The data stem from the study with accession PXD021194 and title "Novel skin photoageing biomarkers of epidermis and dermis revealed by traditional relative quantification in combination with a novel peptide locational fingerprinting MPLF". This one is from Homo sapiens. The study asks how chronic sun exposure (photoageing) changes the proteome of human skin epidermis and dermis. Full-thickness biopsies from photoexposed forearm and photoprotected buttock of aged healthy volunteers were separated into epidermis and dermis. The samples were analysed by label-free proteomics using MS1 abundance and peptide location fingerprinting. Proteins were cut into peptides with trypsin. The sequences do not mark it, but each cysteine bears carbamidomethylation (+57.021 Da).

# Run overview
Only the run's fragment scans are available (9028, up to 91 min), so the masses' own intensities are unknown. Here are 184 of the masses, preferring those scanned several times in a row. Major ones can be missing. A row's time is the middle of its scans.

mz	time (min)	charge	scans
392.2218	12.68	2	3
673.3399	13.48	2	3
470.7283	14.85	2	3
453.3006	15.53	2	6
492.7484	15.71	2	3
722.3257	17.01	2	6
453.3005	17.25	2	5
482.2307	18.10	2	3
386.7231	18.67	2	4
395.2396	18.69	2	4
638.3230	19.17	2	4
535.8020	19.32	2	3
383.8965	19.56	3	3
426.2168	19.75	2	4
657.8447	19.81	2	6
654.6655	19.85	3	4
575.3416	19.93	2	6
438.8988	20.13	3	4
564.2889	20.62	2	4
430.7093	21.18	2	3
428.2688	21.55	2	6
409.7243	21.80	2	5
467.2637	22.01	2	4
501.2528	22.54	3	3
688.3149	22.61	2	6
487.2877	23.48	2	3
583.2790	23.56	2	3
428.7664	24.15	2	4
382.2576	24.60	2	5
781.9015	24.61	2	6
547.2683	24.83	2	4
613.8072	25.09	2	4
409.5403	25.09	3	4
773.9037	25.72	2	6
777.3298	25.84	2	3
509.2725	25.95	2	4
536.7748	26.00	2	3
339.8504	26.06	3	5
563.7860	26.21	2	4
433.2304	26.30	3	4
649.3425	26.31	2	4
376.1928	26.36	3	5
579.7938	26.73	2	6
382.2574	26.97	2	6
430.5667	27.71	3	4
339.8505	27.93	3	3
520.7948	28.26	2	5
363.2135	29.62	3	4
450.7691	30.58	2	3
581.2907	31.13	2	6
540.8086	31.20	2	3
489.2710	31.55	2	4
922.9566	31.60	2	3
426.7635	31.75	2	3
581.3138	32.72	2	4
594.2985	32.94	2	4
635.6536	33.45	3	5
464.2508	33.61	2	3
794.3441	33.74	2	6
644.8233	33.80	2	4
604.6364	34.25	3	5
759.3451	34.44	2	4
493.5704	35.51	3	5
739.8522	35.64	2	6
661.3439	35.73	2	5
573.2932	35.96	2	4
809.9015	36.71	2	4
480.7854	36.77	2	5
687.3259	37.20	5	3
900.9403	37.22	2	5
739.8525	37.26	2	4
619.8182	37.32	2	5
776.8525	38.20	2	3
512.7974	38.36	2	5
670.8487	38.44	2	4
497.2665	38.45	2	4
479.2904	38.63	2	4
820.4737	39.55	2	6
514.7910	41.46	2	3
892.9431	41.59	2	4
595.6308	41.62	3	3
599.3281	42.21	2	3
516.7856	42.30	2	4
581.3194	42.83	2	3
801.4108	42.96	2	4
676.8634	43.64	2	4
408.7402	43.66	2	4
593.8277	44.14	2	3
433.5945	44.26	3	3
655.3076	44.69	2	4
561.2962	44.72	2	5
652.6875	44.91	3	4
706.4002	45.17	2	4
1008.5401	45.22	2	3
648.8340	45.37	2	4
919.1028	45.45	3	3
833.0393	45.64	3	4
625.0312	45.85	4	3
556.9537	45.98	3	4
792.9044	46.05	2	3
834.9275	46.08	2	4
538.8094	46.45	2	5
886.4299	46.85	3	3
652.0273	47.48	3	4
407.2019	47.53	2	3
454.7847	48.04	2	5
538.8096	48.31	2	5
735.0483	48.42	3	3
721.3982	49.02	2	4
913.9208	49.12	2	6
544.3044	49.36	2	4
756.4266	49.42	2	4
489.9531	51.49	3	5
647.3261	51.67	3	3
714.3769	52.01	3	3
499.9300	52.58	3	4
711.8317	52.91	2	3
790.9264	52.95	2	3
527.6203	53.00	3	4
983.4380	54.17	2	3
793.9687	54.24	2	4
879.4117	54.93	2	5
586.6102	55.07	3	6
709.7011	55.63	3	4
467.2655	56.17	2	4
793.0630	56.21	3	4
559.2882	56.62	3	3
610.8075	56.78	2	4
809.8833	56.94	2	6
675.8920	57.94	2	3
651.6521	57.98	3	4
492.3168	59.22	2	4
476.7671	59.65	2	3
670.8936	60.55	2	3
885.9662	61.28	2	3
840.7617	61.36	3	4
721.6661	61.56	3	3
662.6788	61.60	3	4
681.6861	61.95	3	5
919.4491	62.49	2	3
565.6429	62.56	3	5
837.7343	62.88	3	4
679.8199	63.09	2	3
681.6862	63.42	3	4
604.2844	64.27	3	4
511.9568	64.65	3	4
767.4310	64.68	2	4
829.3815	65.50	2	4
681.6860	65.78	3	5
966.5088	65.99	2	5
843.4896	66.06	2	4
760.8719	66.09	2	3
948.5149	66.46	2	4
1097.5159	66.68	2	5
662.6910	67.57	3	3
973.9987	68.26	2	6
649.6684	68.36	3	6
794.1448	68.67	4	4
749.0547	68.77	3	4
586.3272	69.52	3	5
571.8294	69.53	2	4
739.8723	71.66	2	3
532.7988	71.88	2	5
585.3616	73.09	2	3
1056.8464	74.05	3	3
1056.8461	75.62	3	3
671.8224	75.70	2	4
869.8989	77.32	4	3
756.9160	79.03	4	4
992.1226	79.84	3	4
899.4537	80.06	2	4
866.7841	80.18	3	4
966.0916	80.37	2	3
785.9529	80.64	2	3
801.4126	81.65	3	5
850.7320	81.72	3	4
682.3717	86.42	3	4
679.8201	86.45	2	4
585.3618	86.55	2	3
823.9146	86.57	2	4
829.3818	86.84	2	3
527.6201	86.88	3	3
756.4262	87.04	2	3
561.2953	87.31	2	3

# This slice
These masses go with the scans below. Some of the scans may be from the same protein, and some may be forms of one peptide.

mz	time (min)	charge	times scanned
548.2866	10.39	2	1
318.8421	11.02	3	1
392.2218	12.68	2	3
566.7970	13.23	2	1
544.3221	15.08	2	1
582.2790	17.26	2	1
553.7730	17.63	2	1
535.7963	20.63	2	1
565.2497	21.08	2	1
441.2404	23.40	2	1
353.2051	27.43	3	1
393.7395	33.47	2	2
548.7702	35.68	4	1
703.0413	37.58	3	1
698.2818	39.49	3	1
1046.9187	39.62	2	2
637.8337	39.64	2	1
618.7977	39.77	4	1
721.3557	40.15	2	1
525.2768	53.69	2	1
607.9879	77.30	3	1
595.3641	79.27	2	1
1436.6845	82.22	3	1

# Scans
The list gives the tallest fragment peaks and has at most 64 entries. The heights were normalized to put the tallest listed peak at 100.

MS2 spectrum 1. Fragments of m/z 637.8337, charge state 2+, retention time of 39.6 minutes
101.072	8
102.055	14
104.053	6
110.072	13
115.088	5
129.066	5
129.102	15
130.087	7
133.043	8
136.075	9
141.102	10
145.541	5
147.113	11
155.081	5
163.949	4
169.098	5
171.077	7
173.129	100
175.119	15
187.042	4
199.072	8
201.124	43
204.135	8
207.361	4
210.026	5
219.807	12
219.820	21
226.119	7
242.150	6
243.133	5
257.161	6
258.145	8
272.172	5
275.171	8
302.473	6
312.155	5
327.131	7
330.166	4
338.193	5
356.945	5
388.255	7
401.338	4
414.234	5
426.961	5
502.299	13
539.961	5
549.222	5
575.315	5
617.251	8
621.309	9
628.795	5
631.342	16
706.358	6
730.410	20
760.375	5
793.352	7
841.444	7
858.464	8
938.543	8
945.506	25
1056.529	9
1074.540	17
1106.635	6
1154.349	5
Sequence: SLESQVENLQK, probability 99%
From: Nucleoprotein TPR (TPR, P12270)
Fragment matches:
- 101.072: imm Q
- 102.055: imm E
- 129.102: y1-H2O
- 130.087: y1-NH3
- 147.113: y1
- 173.129: a2
- 201.124: b2
- 242.150: internal LQ
- 243.133: internal LE
- 257.161: y2-H2O
- 258.145: y2-NH3
- 275.171: y2
- 312.155: b3-H2O
- 330.166: b3
- 388.255: y3
- 502.299: y4
- 631.342: y5
- 730.410: y6
- 841.444: y7-NH3
- 858.464: y7
- 945.506: y8
- 1056.529: y9-H2O
- 1074.540: y9

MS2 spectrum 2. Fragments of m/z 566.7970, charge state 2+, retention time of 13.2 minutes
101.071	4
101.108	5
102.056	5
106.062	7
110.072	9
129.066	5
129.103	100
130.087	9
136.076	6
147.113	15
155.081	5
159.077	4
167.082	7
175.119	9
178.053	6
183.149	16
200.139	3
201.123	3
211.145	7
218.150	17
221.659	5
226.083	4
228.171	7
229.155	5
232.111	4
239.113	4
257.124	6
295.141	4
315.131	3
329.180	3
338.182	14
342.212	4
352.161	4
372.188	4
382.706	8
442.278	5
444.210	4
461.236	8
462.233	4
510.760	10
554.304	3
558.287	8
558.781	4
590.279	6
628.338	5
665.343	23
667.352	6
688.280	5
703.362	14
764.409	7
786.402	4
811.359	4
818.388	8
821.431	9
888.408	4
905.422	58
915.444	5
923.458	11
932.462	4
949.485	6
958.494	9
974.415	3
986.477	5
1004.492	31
Sequence: KVSDLENEAK, probability 99%
From: Laminin subunit gamma-1 (LAMC1, P11047)
Fragment matches:
- 101.108: a1
- 102.056: imm E
- 129.103: y1-H2O
- 130.087: y1-NH3
- 147.113: y1
- 200.139: y2-H2O
- 201.123: y2-NH3
- 211.145: b2-NH3
- 218.150: y2
- 228.171: b2
- 315.131: internal NEA
- 329.180: y3-H2O
- 444.210: y4-NH3
- 461.236: y4
- 558.287: precursor-NH3^2
- 590.279: y5
- 703.362: y6
- 786.402: b7
- 818.388: y7
- 905.422: y8
- 915.444: b8
- 986.477: b9
- 1004.492: y9

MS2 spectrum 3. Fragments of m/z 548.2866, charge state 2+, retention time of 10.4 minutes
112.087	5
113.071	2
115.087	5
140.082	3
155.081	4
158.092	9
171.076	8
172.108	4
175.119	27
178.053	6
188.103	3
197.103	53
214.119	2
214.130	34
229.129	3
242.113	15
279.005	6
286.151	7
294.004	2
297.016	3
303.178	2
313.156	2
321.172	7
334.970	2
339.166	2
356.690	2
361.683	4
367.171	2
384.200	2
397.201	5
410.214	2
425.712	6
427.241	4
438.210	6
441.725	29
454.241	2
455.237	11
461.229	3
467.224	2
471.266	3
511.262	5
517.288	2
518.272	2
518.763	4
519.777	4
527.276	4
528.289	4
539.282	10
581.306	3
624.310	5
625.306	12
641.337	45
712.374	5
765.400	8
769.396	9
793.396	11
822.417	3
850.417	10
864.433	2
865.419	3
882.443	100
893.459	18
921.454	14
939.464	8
Sequence: GRSGPPPGSQR, probability 98%
From: Protein NCBP2AS2 (NCBP2AS2, Q69YL0)
Fragment matches:
- 112.087: imm R-NH3
- 155.081: internal GP
- 158.092: y1-NH3
- 175.119: y1
- 197.103: b2-NH3
- 214.130: b2
- 242.113: internal SGP
- 286.151: y2-NH3
- 303.178: y2
- 321.172: y6^2
- 339.166: internal SGPP
- 397.201: b9^2
- 427.241: a5
- 438.210: b5-NH3
- 441.725: y9^2
- 455.237: b5
- 461.229: b10^2
- 467.224: internal PPGSQ
- 511.262: y10-NH3^2
- 519.777: y10^2
- 539.282: precursor-H2O^2
- 624.310: y6-NH3
- 641.337: y6
- 765.400: a9
- 793.396: b9
- 864.433: y9-H2O
- 865.419: y9-NH3
- 882.443: y9
- 893.459: a10
- 921.454: b10

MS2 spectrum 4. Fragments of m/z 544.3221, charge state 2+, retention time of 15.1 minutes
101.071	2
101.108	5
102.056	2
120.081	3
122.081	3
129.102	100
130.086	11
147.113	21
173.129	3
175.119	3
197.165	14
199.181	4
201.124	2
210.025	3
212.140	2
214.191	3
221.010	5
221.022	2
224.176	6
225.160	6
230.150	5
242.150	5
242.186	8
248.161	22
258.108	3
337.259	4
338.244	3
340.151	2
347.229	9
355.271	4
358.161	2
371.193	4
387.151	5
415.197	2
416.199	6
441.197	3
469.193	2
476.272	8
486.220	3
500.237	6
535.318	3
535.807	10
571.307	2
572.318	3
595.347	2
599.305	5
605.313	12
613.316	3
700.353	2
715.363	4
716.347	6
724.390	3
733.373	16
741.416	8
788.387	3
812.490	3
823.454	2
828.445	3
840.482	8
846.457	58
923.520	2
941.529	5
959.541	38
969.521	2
Sequence: KLLQEEVTK, probability 99%
From: Periostin (POSTN, Q15063)
Fragment matches:
- 101.071: imm Q
- 101.108: a1
- 102.056: imm E
- 129.102: y1-H2O
- 130.086: y1-NH3
- 147.113: y1
- 173.129: internal VT-CO
- 201.124: internal VT
- 214.191: a2
- 224.176: b2-H2O
- 225.160: b2-NH3
- 230.150: y2-H2O
- 242.150: internal LQ
- 242.186: b2
- 248.161: y2
- 258.108: internal QE
- 337.259: b3-H2O
- 338.244: b3-NH3
- 340.151: internal EEV-H2O
- 347.229: y3
- 355.271: b3
- 358.161: internal EEV
- 371.193: internal LQE
- 387.151: internal QEE
- 476.272: y4
- 486.220: internal QEEV
- 500.237: internal LQEE
- 535.318: precursor-H2O^2
- 535.807: precursor-NH3^2
- 595.347: b5-NH3
- 605.313: y5
- 715.363: y6-H2O
- 716.347: y6-NH3
- 724.390: b6-NH3
- 733.373: y6
- 741.416: b6
- 812.490: a7
- 823.454: b7-NH3
- 828.445: y7-H2O
- 840.482: b7
- 846.457: y7
- 923.520: b8-H2O
- 941.529: b8
- 959.541: y8

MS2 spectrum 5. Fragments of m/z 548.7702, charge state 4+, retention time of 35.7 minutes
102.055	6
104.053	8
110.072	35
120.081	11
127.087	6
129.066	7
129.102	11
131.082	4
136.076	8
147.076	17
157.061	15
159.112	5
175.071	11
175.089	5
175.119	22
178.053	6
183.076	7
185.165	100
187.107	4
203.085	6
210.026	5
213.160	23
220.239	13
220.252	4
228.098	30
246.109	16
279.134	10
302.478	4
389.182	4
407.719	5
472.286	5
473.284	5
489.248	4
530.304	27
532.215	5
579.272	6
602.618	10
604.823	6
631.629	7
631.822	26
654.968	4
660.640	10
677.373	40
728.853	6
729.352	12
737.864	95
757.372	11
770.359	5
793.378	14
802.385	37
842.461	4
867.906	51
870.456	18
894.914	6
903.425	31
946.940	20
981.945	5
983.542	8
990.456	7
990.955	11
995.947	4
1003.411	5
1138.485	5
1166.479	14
Sequence: IVSSAMEPDREYHFGQAVR, probability 99%
From: Complement factor H (CFH, P08603)
Fragment matches:
- 102.055: imm E
- 104.053: imm M
- 110.072: imm H
- 120.081: imm F
- 136.076: imm Y
- 147.076: internal SS-CO
- 157.061: internal SS-H2O
- 159.112: internal VS-CO
- 175.071: internal SS
- 175.089: internal AM-CO
- 175.119: y1
- 185.165: a2
- 187.107: internal VS
- 203.085: internal AM
- 213.160: b2
- 228.098: internal SSA-H2O
- 246.109: internal SSA
- 407.719: y7^2
- 473.284: y4
- 489.248: y8^2
- 530.304: y5
- 602.618: y15^3
- 631.629: y16^3
- 631.822: y10^2
- 660.640: y17^3
- 677.373: y6
- 728.853: y12-H2O^2
- 729.352: y12-NH3^2
- 737.864: y12^2
- 793.378: y13-H2O^2
- 802.385: y13^2
- 867.906: y14^2
- 894.914: y15-NH3^2
- 903.425: y15^2
- 946.940: y16^2
- 981.945: y17-NH3^2
- 990.456: y17^2
- 990.955: y17^2 M+1

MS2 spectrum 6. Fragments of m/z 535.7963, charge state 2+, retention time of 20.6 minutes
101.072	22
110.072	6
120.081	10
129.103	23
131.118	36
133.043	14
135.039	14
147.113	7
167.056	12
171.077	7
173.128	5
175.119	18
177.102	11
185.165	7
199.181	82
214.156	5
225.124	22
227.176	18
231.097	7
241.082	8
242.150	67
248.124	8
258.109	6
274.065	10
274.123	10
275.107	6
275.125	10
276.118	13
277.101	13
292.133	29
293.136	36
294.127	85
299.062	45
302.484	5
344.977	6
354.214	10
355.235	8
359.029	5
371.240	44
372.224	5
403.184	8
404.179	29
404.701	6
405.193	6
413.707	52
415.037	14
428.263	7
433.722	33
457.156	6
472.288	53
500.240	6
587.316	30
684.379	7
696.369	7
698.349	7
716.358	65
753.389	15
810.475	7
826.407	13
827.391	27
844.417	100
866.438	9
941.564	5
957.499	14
Sequence: LLQEDTPVR, probability 99%
From: a variant or close relative of Periostin (POSTN, Q15063)
Fragment matches:
- 101.072: imm Q
- 175.119: y1
- 199.181: a2
- 214.156: internal LQ-CO
- 227.176: b2
- 242.150: internal LQ
- 258.109: internal QE
- 354.214: y3-NH3
- 355.235: b3
- 371.240: y3
- 413.707: y7-H2O^2
- 472.288: y4
- 587.316: y5
- 698.349: y6-H2O
- 716.358: y6
- 826.407: y7-H2O
- 827.391: y7-NH3
- 844.417: y7
- 957.499: y8

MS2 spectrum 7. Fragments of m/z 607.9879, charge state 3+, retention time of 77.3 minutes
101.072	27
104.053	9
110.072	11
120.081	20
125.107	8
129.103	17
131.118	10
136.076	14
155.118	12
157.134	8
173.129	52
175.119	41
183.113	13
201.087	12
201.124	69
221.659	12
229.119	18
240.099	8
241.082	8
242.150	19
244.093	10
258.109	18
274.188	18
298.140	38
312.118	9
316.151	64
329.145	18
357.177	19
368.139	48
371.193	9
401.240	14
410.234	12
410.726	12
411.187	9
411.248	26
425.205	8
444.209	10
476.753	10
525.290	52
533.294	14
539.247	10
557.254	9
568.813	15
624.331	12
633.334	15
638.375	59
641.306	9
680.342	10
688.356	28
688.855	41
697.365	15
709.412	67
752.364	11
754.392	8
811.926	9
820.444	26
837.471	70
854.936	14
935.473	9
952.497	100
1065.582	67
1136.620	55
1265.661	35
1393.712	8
Sequence: VETIGDAYM[Oxidation]VVSGLPVR, probability 55% or none of these, probability 45%
From: Atrial natriuretic peptide receptor 1 (NPR1, P16066), if the peptide is right
Fragment matches:
- 104.053: imm M
- 136.076: imm Y
- 175.119: y1
- 201.124: a2
- 229.119: b2
- 274.188: y2
- 568.813: y10^2
- 1136.620: y10

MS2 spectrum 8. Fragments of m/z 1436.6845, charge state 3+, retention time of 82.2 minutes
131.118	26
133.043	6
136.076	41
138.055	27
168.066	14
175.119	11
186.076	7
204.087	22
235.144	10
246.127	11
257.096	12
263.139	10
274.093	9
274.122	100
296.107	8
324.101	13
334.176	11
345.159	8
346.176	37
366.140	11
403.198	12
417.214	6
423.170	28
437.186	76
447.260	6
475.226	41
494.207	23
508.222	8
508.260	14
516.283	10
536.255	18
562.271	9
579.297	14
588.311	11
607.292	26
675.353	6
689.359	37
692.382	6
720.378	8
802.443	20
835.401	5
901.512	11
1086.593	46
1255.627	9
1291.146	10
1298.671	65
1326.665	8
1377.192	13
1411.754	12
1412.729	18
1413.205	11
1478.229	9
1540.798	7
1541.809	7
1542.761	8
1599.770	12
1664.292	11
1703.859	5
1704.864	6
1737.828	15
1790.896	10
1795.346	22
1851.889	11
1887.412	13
Sequence: LCYVALDFENEMATAASSSSLEKSYELPDGQVITIGNER, probability 90%
From: Actin, aortic smooth muscle (ACTA2, P62736) (or a close relative)
Fragment matches:
- 133.043: imm C(cam)
- 136.076: imm Y
- 175.119: y1
- 235.144: internal YV-CO
- 246.127: a2
- 263.139: internal YV
- 274.122: b2
- 296.107: internal CY-CO
- 324.101: internal CY
- 334.176: internal YVA
- 423.170: internal CYV
- 437.186: b3
- 447.260: internal YVAL
- 475.226: y4
- 494.207: internal CYVA
- 508.260: a4
- 536.255: b4
- 579.297: a5
- 588.311: y5
- 607.292: b5
- 689.359: y6
- 692.382: a6
- 720.378: b6
- 802.443: y7
- 835.401: b7
- 901.512: y8
- 1086.593: y10
- 1298.671: y12
- 1411.754: y13
- 1540.798: y14
- 1541.809: y14 M+1
- 1703.859: y15
- 1704.864: y15 M+1
- 1790.896: y16

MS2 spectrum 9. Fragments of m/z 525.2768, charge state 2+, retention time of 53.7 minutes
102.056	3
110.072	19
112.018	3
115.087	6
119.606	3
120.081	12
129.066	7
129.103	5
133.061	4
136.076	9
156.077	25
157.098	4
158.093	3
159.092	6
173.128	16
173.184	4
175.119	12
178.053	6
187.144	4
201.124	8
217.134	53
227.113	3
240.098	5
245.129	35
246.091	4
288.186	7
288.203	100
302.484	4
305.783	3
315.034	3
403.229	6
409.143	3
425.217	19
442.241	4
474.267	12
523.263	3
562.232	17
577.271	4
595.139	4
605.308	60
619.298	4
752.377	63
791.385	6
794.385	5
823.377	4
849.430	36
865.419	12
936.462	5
Sequence: LSPFMADIR, probability 99%
From: Filamin-A (FLNA, P21333)
Fragment matches:
- 120.081: imm F
- 158.093: y1-NH3
- 173.128: a2
- 175.119: y1
- 201.124: b2
- 217.134: internal PF-CO
- 245.129: internal PF
- 288.203: y2
- 403.229: y3
- 425.217: y7^2
- 474.267: y4
- 562.232: internal PFMAD
- 605.308: y5
- 752.377: y6
- 849.430: y7
- 936.462: y8

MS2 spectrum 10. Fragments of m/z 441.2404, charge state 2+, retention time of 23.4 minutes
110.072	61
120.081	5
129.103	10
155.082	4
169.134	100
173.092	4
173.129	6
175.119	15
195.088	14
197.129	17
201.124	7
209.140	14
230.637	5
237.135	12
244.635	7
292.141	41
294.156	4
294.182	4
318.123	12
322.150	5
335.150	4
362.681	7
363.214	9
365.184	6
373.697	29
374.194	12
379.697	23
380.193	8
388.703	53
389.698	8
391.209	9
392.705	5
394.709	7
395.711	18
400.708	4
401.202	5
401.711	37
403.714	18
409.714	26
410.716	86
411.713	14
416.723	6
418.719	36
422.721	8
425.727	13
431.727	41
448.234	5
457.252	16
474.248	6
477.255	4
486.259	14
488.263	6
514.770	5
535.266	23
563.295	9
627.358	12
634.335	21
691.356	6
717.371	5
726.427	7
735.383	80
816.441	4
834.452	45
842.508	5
Sequence: VEPVYFK, probability 40% or none of these, probability 60%
From: Cytoglobin (CYGB, Q8WWM9), if the peptide is right
Fragment matches:
- 120.081: imm F
- 129.103: y1-H2O
- 201.124: a2
- 294.182: y2
- 457.252: y3
- 717.371: b6-H2O
- 735.383: b6

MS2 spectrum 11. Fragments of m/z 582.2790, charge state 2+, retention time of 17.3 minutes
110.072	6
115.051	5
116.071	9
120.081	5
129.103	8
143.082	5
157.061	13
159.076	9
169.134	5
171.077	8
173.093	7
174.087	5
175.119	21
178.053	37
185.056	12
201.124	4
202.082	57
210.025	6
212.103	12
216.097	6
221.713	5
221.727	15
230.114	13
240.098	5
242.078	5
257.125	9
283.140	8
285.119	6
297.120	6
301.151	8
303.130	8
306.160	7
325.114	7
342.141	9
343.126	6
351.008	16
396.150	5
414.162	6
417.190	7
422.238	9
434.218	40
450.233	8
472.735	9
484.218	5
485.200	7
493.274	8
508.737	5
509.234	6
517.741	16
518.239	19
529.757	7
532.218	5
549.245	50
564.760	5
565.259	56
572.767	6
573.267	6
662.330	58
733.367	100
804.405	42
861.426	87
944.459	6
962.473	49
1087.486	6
Sequence: SNTGAAIDQMR, probability 99%
From: Collagen alpha-5(VI) chain (COL6A5, A8TX70)
Fragment matches:
- 143.082: internal AA
- 159.076: internal TG
- 174.087: a2
- 175.119: y1
- 185.056: b2-NH3
- 202.082: b2
- 212.103: internal TGA-H2O
- 216.097: internal NT
- 230.114: internal TGA
- 285.119: b3-H2O
- 301.151: internal TGAA
- 303.130: b3
- 306.160: y2
- 342.141: b4-H2O
- 343.126: b4-NH3
- 414.162: b5-NH3
- 417.190: y3-NH3
- 434.218: y3
- 472.735: y9-H2O^2
- 484.218: b6-H2O
- 485.200: b6-NH3
- 529.757: y10-H2O^2
- 532.218: y4-NH3
- 549.245: y4
- 573.267: precursor-H2O^2
- 662.330: y5
- 733.367: y6
- 804.405: y7
- 861.426: y8
- 944.459: y9-H2O
- 962.473: y9

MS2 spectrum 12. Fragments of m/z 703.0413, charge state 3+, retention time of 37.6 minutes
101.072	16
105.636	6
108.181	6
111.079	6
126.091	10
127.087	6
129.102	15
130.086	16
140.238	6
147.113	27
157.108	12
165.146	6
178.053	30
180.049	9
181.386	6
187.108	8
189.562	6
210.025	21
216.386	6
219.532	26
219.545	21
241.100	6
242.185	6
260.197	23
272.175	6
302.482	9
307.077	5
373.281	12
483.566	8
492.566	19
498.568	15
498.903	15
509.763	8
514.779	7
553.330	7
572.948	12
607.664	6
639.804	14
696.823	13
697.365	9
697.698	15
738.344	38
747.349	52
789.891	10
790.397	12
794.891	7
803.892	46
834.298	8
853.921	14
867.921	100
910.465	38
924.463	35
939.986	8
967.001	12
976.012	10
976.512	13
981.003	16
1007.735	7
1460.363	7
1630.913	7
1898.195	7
Sequence: RPPGRPGGGGEMENTLQLIK, probability 90%
From: Olfactomedin-like protein 3 (OLFML3, Q9NRN5)
Fragment matches:
- 101.072: imm Q
- 129.102: y1-H2O
- 130.086: y1-NH3
- 147.113: y1
- 242.185: y2-H2O
- 260.197: y2
- 373.281: y3
- 509.763: b11^2
- 639.804: b13^2
- 696.823: b14^2
- 697.365: precursor-NH3^3
- 697.698: precursor-NH3^3 M+1
- 738.344: b15-H2O^2
- 747.349: b15^2
- 794.891: b16-H2O^2
- 803.892: b16^2
- 867.921: b17^2
- 924.463: b18^2
- 967.001: y19-H2O^2
- 976.012: y19^2
- 976.512: y19^2 M+1
- 981.003: b19^2

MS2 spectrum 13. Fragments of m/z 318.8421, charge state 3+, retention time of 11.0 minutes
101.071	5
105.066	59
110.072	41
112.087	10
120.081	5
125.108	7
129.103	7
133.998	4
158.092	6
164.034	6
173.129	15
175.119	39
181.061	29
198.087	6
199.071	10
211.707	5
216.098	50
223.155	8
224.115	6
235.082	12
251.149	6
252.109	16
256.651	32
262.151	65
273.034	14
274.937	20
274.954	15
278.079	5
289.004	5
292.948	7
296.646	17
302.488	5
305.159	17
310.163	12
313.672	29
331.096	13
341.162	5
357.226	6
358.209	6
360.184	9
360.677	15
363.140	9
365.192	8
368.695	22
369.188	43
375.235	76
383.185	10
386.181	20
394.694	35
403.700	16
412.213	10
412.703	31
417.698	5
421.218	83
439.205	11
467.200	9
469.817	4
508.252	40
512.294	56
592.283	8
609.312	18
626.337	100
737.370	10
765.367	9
Sequence: LSQNHISR, probability 99%
From: Prolargin (PRELP, P51888)
Fragment matches:
- 101.071: imm Q
- 110.072: imm H
- 112.087: imm R-NH3
- 158.092: y1-NH3
- 173.129: a2
- 175.119: y1
- 198.087: internal SQ-H2O
- 216.098: internal SQ
- 223.155: internal HI-CO
- 224.115: internal NH-CO
- 251.149: internal HI
- 252.109: internal NH
- 256.651: y4^2
- 262.151: y2
- 305.159: y5-NH3^2
- 313.672: y5^2
- 357.226: y3-H2O
- 358.209: y3-NH3
- 365.192: internal NHI
- 368.695: y6-H2O^2
- 369.188: y6-NH3^2
- 375.235: y3
- 412.213: y7-H2O^2
- 412.703: y7-NH3^2
- 421.218: y7^2
- 467.200: internal SQNH
- 512.294: y4
- 609.312: y5-NH3
- 626.337: y5
- 737.370: y6-NH3

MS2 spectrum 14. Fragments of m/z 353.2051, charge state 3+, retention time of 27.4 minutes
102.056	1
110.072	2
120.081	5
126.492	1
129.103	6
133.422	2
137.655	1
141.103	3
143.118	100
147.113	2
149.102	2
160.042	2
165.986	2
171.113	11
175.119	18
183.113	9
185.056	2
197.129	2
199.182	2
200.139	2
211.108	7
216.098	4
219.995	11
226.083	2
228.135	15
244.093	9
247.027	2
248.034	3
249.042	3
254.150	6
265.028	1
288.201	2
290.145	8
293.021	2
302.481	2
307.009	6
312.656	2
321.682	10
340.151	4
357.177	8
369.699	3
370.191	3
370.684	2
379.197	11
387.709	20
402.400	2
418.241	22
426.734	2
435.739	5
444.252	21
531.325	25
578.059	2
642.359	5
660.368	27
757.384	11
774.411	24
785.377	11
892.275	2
Sequence: GILNEIKDR, probability 99%
From: Complement component C8 beta chain (C8B, P07358)
Fragment matches:
- 102.056: imm E
- 143.118: a2
- 171.113: b2
- 175.119: y1
- 200.139: internal LN-CO
- 216.098: internal NE-CO
- 226.083: internal NE-H2O
- 228.135: internal LN
- 244.093: internal NE
- 290.145: y2
- 321.682: y5-H2O^2
- 357.177: internal LNE
- 379.197: y6-NH3^2
- 387.709: y6^2
- 418.241: y3
- 435.739: y7-NH3^2
- 444.252: y7^2
- 531.325: y4
- 642.359: y5-H2O
- 660.368: y5
- 757.384: y6-NH3
- 774.411: y6

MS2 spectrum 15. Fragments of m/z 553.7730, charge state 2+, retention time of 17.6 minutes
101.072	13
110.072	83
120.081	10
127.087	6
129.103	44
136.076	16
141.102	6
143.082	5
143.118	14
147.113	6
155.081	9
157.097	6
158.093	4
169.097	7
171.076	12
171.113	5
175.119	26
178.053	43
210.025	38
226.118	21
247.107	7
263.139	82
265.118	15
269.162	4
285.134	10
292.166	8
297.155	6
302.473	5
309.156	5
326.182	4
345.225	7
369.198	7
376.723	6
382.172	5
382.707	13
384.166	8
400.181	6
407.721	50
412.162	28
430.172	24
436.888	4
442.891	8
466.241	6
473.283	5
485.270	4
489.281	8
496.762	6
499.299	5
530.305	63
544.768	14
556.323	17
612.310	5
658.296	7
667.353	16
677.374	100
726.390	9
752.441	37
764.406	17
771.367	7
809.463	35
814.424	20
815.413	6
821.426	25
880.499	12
Relative to scan 5, this peptide measures about 1085.52 Da lighter. Recurring here: scan 5's y1, y4, y5, y6 and y7^2.
Sequence: EYHFGQAVR, probability 99%
From: Complement factor H (CFH, P08603)
Fragment matches:
- 101.072: imm Q
- 110.072: imm H
- 120.081: imm F
- 136.076: imm Y
- 143.118: internal AV-CO
- 158.093: y1-NH3
- 171.113: internal AV
- 175.119: y1
- 265.118: a2
- 285.134: internal HF
- 345.225: y3
- 407.721: y7^2
- 412.162: b3-H2O
- 430.172: b3
- 473.283: y4
- 530.305: y5
- 544.768: precursor-H2O^2
- 677.374: y6

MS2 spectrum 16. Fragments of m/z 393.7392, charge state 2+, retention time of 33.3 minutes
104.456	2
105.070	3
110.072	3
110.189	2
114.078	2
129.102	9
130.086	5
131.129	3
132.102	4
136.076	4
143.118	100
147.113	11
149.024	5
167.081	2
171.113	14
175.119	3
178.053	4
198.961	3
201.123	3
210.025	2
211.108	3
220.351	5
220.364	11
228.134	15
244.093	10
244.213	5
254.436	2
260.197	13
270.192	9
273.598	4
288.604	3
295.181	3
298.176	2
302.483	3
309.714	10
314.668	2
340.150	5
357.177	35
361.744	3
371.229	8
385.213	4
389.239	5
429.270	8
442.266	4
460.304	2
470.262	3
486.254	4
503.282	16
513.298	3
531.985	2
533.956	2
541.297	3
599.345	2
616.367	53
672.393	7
Compared with scan 14, the neutral mass is about 271.13 Da lighter. Shared peaks include that scan's b2. Shifted by that mass: scan 14's y3 to 147.113 (y1 here), y4 to 260.197 (y2 here), y5 to 389.239 (y3 here), y6 to 503.282 (y4 here).
Sequence: GILNEIK, probability 90% or GLINEIK, probability 5%
From: Complement component C8 beta chain (C8B, P07358) (or a close relative)
Fragment matches under the best match:
- 129.102: y1-H2O
- 130.086: y1-NH3
- 143.118: a2
- 147.113: y1
- 171.113: b2
- 228.134: internal LN
- 244.093: internal NE
- 260.197: y2
- 357.177: internal LNE
- 371.229: y3-H2O
- 389.239: y3
- 470.262: internal ILNE
- 486.254: y4-NH3
- 503.282: y4
- 599.345: y5-NH3
- 616.367: y5

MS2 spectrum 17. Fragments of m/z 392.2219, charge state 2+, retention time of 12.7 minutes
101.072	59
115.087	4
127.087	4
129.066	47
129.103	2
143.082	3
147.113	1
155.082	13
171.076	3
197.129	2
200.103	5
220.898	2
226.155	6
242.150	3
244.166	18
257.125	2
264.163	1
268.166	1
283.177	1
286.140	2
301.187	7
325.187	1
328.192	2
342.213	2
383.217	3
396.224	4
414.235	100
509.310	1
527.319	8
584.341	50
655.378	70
Sequence: GAPGVTGPK, probability 98%
From: Collagen alpha-2(IV) chain (COL4A2, P08572)
Fragment matches:
- 101.072: a2
- 127.087: internal PG-CO
- 129.066: b2
- 129.103: y1-H2O
- 147.113: y1
- 155.082: internal PG
- 226.155: y2-H2O
- 242.150: y5-H2O^2
- 244.166: y2
- 283.177: y3-H2O
- 301.187: y3
- 325.187: internal APGV
- 328.192: y7^2
- 383.217: precursor-H2O^2
- 655.378: y7

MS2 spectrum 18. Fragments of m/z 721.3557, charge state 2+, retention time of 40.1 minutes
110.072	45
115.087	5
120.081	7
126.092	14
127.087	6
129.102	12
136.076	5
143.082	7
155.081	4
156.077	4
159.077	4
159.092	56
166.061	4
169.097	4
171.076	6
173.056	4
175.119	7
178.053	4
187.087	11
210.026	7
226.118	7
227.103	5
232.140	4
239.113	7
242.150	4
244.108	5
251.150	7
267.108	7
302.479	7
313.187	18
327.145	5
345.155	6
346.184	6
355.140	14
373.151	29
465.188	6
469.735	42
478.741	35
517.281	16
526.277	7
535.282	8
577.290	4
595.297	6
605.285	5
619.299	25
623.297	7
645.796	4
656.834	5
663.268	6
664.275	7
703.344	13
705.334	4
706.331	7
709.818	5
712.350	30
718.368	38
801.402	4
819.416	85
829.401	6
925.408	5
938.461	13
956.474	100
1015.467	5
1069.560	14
Sequence: EGWIHTVCINGR, probability 99%
From: Complement factor H (CFH, P08603)
Fragment matches:
- 110.072: imm H
- 159.077: a2
- 159.092: imm W
- 175.119: y1
- 232.140: y2
- 239.113: internal HT
- 244.108: internal GW
- 251.150: internal IH
- 345.155: a3
- 346.184: y3
- 355.140: b3-H2O
- 373.151: b3
- 469.735: y8-H2O^2
- 478.741: y8^2
- 526.277: y9-H2O^2
- 535.282: y9^2
- 595.297: a5
- 605.285: b5-H2O
- 619.299: y5
- 623.297: b5
- 656.834: y11^2
- 706.331: b6-H2O
- 712.350: precursor-H2O^2
- 718.368: y6
- 801.402: y7-H2O
- 819.416: y7
- 938.461: y8-H2O
- 956.474: y8
- 1069.560: y9

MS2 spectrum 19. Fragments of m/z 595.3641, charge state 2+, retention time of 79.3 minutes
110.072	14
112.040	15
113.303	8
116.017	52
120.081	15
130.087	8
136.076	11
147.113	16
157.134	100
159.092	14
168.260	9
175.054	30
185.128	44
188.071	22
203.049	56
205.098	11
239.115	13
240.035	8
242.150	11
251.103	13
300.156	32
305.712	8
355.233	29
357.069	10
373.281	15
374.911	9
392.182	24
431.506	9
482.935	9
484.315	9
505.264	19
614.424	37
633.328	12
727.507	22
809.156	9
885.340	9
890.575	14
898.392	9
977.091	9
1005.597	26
Sequence: ALDYILQIIK, probability 99%
From: Collagen alpha-5(VI) chain (COL6A5, A8TX70)
Fragment matches:
- 130.087: y1-NH3
- 136.076: imm Y
- 147.113: y1
- 157.134: a2
- 185.128: b2
- 242.150: internal LQ
- 300.156: b3
- 355.233: internal ILQ
- 373.281: y3
- 392.182: internal LDY
- 484.315: y4-NH3
- 505.264: internal LDYI
- 614.424: y5
- 727.507: y6
- 890.575: y7
- 1005.597: y8

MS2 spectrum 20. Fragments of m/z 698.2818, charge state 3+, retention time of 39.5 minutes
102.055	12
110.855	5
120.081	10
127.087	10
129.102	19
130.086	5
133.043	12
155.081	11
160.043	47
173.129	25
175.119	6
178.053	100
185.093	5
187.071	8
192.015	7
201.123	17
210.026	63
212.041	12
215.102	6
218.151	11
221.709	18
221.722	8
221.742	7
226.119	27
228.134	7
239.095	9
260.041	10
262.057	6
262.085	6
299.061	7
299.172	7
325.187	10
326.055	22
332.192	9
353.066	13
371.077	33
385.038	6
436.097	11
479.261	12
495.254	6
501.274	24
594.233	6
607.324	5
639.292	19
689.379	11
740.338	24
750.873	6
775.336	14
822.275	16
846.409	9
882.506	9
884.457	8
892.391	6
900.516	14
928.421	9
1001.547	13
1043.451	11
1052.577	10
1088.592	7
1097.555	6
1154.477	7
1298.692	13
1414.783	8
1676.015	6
Sequence: SLGECCDVEDSTTCFNAK, probability 99%
From: Vitamin D-binding protein (GC, P02774)
Fragment matches:
- 102.055: imm E
- 120.081: imm F
- 129.102: y1-H2O
- 130.086: y1-NH3
- 133.043: imm C(cam)
- 173.129: a2
- 201.123: b2
- 218.151: y2
- 332.192: y3
- 479.261: y4
- 639.292: y5
- 740.338: y6
- 822.275: b7
- 928.421: y8
- 1043.451: y9
- 1154.477: y10-H2O

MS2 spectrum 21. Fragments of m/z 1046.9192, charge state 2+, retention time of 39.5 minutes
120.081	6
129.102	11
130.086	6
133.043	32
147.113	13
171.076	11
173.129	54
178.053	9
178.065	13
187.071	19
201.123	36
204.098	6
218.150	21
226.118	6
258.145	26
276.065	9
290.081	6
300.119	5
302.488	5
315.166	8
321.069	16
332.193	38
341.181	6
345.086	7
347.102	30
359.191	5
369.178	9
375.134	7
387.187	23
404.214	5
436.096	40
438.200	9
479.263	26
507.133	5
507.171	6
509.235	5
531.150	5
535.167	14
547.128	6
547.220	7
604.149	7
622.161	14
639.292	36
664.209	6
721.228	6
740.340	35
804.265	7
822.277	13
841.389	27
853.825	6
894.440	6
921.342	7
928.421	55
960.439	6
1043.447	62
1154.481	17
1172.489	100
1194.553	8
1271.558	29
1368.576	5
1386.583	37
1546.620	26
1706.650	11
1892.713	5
The same neutral mass as scan 20, at another charge and at about the same time. Recurring here: that scan's b7, y2, y3, y4, y5, y6, y8 and y9.
Sequence: SLGECCDVEDSTTCFNAK, probability 99%
From: Vitamin D-binding protein (GC, P02774)
Fragment matches:
- 120.081: imm F
- 129.102: y1-H2O
- 130.086: y1-NH3
- 133.043: imm C(cam)
- 147.113: y1
- 173.129: a2
- 187.071: internal GE
- 201.123: b2
- 218.150: y2
- 258.145: b3
- 276.065: internal CD
- 290.081: internal EC
- 315.166: y3-NH3
- 321.069: internal CC
- 332.193: y3
- 347.102: internal GEC
- 359.191: a4
- 369.178: b4-H2O
- 375.134: internal CDV
- 387.187: b4
- 436.096: internal CCD
- 479.263: y4
- 507.133: internal GECC
- 535.167: internal CCDV
- 547.220: b5
- 639.292: y5
- 740.340: y6
- 804.265: b7-H2O
- 822.277: b7
- 841.389: y7
- 853.825: y14^2
- 921.342: b8
- 928.421: y8
- 1043.447: y9
- 1154.481: y10-H2O
- 1172.489: y10
- 1271.558: y11
- 1368.576: y12-H2O
- 1386.583: y12
- 1546.620: y13
- 1706.650: y14
- 1892.713: y16

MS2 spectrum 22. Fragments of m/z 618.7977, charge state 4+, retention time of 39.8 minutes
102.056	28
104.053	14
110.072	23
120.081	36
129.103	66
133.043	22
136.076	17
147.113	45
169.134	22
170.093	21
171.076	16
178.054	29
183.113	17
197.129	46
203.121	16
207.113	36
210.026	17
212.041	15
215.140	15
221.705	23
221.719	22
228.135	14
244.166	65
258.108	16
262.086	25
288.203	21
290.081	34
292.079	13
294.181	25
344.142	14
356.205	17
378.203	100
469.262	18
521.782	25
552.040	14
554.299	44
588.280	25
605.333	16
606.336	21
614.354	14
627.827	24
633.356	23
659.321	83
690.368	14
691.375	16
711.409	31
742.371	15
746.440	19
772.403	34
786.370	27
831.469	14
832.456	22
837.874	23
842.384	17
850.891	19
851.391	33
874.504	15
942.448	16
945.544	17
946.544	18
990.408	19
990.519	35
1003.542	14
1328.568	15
Sequence: KGICEALEDSDGRQDSPAGELPK, probability 90%
From: Matrilin-2 (MATN2, O00339)
Fragment matches:
- 102.056: imm E
- 129.103: y1-H2O
- 133.043: imm C(cam)
- 147.113: y1
- 244.166: y2
- 258.108: internal AGE
- 356.205: y7^2
- 469.262: y4-NH3
- 588.280: b5
- 614.354: y6
- 627.827: y12^2
- 659.321: b6
- 711.409: y7
- 772.403: b7
- 786.370: y15^2
- 837.874: b15^2
- 842.384: y16-NH3^2
- 850.891: y16^2
- 851.391: y16^2 M+1

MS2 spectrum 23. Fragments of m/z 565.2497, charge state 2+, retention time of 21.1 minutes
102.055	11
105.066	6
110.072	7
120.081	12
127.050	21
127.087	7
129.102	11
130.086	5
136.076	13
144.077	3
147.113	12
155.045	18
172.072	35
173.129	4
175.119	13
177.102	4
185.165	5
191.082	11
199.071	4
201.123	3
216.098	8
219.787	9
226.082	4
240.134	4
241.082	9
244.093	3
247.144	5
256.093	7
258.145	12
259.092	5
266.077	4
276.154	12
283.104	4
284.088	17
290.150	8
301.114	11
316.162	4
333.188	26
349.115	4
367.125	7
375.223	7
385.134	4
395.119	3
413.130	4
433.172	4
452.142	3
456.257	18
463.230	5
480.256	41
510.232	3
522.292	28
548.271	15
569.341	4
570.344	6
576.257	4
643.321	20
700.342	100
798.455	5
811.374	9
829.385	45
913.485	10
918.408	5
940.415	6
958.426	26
Sequence: GNEEGYFGTR, probability 99%
From: Fibulin-2 (FBLN2, P98095)
Fragment matches:
- 102.055: imm E
- 120.081: imm F
- 136.076: imm Y
- 144.077: a2
- 155.045: b2-NH3
- 172.072: b2
- 175.119: y1
- 216.098: internal NE-CO
- 226.082: internal NE-H2O
- 241.082: internal EE-H2O
- 244.093: internal NE
- 259.092: internal EE
- 283.104: b3-H2O
- 284.088: b3-NH3
- 301.114: b3
- 316.162: y3-NH3
- 333.188: y3
- 413.130: b4-NH3
- 463.230: y4-NH3
- 480.256: y4
- 643.321: y5
- 700.342: y6
- 811.374: y7-H2O
- 829.385: y7
- 940.415: y8-H2O
- 958.426: y8

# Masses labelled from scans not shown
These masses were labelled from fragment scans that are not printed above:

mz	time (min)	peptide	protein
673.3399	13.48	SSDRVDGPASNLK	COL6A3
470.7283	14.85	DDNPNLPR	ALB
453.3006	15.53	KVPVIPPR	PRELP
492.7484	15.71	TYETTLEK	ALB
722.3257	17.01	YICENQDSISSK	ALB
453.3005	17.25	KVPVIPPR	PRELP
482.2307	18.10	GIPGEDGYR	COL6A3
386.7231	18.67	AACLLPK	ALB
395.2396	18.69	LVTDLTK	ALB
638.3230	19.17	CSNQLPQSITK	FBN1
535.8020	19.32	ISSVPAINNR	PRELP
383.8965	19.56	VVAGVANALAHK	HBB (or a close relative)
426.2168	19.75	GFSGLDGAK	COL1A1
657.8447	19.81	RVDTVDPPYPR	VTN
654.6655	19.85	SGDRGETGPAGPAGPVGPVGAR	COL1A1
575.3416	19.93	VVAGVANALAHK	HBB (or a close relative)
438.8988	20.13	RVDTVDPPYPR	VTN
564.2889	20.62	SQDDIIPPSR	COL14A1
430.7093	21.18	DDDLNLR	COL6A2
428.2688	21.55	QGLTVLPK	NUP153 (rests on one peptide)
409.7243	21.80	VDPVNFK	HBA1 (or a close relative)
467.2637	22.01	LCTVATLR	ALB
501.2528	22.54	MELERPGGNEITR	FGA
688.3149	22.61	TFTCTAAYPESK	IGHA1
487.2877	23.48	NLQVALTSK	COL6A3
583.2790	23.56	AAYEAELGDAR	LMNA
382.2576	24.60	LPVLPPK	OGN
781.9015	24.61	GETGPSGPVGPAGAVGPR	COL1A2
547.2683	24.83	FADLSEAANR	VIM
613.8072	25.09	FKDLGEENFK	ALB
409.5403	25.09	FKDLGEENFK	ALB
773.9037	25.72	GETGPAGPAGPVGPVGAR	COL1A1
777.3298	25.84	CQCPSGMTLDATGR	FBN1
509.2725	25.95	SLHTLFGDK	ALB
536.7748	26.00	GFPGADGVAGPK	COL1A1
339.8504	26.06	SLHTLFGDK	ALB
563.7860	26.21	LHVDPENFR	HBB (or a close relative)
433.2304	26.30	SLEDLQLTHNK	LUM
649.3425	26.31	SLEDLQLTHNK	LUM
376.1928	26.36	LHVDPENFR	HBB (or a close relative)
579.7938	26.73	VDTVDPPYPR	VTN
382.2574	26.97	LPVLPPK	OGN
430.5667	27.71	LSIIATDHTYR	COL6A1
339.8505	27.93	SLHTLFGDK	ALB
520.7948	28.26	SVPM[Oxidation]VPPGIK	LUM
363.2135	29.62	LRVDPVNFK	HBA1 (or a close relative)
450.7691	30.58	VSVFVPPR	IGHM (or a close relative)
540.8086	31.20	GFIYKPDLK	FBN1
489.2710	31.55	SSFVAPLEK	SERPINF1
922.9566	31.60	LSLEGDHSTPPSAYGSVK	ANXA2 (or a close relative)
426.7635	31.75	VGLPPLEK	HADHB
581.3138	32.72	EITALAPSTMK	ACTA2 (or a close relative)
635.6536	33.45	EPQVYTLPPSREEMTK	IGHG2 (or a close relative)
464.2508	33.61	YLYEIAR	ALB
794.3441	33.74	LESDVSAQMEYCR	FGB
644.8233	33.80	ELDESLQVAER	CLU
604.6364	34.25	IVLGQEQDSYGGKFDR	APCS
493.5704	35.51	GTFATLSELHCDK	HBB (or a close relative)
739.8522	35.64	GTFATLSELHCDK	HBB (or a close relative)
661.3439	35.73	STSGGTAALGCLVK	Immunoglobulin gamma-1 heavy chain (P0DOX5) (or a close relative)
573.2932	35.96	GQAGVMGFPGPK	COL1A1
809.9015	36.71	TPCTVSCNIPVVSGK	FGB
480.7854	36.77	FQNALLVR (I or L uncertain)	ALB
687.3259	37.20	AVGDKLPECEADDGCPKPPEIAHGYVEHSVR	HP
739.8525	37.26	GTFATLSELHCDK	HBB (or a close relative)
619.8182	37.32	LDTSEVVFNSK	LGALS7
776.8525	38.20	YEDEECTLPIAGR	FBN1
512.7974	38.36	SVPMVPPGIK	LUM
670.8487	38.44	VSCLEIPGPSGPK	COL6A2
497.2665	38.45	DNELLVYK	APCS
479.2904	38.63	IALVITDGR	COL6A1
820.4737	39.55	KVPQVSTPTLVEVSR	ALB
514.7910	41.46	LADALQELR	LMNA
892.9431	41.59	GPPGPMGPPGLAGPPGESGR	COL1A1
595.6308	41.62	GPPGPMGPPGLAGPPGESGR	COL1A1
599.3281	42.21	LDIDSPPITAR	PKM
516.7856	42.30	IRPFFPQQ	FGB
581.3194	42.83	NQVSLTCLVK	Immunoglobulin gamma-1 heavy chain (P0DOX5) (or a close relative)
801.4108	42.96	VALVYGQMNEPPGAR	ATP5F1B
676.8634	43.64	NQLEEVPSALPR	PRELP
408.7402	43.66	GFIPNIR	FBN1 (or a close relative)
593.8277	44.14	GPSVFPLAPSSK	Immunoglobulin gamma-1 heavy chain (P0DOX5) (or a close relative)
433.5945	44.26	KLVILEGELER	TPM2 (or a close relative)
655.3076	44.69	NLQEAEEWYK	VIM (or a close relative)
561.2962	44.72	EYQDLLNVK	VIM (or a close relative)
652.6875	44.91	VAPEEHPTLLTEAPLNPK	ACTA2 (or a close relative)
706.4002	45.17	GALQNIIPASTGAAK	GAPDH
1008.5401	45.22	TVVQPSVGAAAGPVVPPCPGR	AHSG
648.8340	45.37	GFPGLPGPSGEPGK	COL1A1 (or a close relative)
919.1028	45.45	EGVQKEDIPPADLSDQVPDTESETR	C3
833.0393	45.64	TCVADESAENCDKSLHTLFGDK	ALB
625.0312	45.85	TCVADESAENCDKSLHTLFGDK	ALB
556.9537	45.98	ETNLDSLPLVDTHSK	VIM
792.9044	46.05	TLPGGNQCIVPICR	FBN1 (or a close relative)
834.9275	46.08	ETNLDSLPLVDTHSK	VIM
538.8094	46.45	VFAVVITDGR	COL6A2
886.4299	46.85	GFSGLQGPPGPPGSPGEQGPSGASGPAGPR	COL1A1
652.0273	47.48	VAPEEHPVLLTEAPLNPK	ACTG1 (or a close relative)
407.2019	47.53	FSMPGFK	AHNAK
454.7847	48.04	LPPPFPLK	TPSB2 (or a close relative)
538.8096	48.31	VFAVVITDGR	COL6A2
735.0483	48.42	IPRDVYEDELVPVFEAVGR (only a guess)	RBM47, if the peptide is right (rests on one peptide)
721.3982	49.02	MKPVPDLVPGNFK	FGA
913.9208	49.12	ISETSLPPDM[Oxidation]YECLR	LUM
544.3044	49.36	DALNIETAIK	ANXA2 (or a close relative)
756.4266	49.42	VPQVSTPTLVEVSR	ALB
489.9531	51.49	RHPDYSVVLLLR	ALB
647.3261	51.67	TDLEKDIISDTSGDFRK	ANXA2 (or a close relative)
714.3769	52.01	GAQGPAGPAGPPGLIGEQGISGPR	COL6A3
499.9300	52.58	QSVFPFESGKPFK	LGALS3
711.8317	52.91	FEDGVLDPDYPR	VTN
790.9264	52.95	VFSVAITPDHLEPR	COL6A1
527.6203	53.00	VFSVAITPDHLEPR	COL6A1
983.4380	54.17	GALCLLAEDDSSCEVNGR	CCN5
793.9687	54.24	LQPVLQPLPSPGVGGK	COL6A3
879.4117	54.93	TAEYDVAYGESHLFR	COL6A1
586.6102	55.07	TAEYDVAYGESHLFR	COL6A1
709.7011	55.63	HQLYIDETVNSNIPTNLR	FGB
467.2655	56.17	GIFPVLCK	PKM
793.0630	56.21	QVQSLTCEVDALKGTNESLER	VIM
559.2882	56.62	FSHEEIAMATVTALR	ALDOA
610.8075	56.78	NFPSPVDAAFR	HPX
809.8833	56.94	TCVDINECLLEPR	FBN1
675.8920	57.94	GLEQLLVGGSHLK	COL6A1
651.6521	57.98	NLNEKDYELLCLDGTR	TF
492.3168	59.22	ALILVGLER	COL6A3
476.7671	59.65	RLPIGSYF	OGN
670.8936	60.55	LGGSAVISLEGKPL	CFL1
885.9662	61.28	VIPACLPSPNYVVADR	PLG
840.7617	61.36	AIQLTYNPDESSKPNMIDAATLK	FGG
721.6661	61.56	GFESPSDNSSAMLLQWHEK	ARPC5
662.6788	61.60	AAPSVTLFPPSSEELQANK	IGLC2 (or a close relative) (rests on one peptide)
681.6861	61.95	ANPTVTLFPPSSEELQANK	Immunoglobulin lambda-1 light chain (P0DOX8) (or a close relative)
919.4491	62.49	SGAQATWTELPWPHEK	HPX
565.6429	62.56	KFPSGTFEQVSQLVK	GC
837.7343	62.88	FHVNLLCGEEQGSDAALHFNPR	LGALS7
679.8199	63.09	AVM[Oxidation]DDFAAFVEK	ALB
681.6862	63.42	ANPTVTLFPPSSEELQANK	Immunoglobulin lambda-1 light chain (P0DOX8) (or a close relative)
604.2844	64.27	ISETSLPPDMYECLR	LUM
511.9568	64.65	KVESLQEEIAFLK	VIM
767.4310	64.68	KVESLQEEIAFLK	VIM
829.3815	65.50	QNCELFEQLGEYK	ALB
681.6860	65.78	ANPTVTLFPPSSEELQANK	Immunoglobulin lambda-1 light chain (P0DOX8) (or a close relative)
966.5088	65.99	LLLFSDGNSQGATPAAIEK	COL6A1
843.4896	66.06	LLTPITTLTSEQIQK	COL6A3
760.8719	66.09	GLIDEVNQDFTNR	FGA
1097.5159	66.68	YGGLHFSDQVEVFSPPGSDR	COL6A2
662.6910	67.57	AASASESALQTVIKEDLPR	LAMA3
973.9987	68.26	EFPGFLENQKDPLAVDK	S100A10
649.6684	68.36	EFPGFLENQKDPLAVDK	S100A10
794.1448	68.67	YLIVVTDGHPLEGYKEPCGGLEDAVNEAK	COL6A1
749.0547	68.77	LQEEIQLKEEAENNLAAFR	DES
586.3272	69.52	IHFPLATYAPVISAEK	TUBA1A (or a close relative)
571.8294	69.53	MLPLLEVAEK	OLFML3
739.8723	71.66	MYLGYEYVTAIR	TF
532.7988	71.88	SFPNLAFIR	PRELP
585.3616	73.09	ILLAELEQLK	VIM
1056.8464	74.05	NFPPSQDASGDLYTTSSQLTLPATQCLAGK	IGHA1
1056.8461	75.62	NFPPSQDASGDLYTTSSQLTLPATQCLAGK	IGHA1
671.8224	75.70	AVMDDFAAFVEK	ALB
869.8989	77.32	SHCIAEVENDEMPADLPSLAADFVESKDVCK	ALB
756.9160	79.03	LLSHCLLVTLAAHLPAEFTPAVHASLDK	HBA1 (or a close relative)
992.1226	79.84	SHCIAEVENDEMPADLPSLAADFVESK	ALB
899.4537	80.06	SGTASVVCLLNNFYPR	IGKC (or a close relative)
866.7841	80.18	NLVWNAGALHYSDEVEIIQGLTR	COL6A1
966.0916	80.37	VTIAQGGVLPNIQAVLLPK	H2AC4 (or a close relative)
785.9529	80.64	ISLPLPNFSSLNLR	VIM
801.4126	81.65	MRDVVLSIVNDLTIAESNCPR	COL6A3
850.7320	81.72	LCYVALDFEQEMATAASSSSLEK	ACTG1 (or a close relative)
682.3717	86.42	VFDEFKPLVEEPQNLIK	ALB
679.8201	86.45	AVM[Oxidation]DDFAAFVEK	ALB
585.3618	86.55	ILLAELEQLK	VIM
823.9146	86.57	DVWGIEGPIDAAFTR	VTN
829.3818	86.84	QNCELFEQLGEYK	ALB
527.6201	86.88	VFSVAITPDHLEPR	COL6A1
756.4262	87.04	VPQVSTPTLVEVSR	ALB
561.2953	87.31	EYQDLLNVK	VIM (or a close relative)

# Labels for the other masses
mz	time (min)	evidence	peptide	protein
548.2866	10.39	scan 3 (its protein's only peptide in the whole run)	GRSGPPPGSQR	NCBP2AS2 (rests on one peptide)
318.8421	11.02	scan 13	LSQNHISR	PRELP
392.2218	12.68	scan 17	GAPGVTGPK	COL4A2
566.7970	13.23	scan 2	KVSDLENEAK	LAMC1
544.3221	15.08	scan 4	KLLQEEVTK	POSTN
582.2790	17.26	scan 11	SNTGAAIDQMR	COL6A5
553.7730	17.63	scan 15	EYHFGQAVR	CFH
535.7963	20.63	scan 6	LLQEDTPVR	a variant or close relative of POSTN
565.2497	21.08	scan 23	GNEEGYFGTR	FBLN2
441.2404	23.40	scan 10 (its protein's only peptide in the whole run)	VEPVYFK (only a guess)	CYGB, if the peptide is right (rests on one peptide)
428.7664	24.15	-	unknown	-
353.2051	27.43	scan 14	GILNEIKDR	C8B
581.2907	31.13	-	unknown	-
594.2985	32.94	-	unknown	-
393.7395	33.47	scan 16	GILNEIK	C8B (or a close relative)
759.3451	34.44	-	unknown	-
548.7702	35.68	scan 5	IVSSAMEPDREYHFGQAVR	CFH
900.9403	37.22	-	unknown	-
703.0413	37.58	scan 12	RPPGRPGGGGEMENTLQLIK	OLFML3
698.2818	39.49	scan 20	SLGECCDVEDSTTCFNAK	GC
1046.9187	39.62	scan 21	SLGECCDVEDSTTCFNAK	GC
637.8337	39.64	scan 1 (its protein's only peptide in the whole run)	SLESQVENLQK	TPR (rests on one peptide)
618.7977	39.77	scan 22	KGICEALEDSDGRQDSPAGELPK	MATN2
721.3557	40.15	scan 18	EGWIHTVCINGR	CFH
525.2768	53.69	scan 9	LSPFMADIR	FLNA
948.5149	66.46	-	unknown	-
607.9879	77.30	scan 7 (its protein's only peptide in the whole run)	VETIGDAYM[Oxidation]VVSGLPVR (uncertain)	NPR1, if the peptide is right (rests on one peptide)
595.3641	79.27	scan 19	ALDYILQIIK	COL6A5
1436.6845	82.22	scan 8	LCYVALDFENEMATAASSSSLEKSYELPDGQVITIGNER	ACTA2 (or a close relative)

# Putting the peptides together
- Scans 4 and 6: 2 peptides of Periostin (POSTN, Q15063) or of its close relatives.
- Scans 5, 15 and 18: 3 peptides of Complement factor H (CFH, P08603). These scans cover residues 157-175 and 785-796 of its 1231 residues.
- Scans 11 and 19: 2 peptides of Collagen alpha-5(VI) chain (COL6A5, A8TX70). These scans cover residues 312-322 and 524-533 of its 2615 residues.
- Scans 14 and 16: 2 peptides of Complement component C8 beta chain (C8B, P07358). These scans cover residues 405-413 of its 591 residues. 1 of the peptides could also come from a close relative.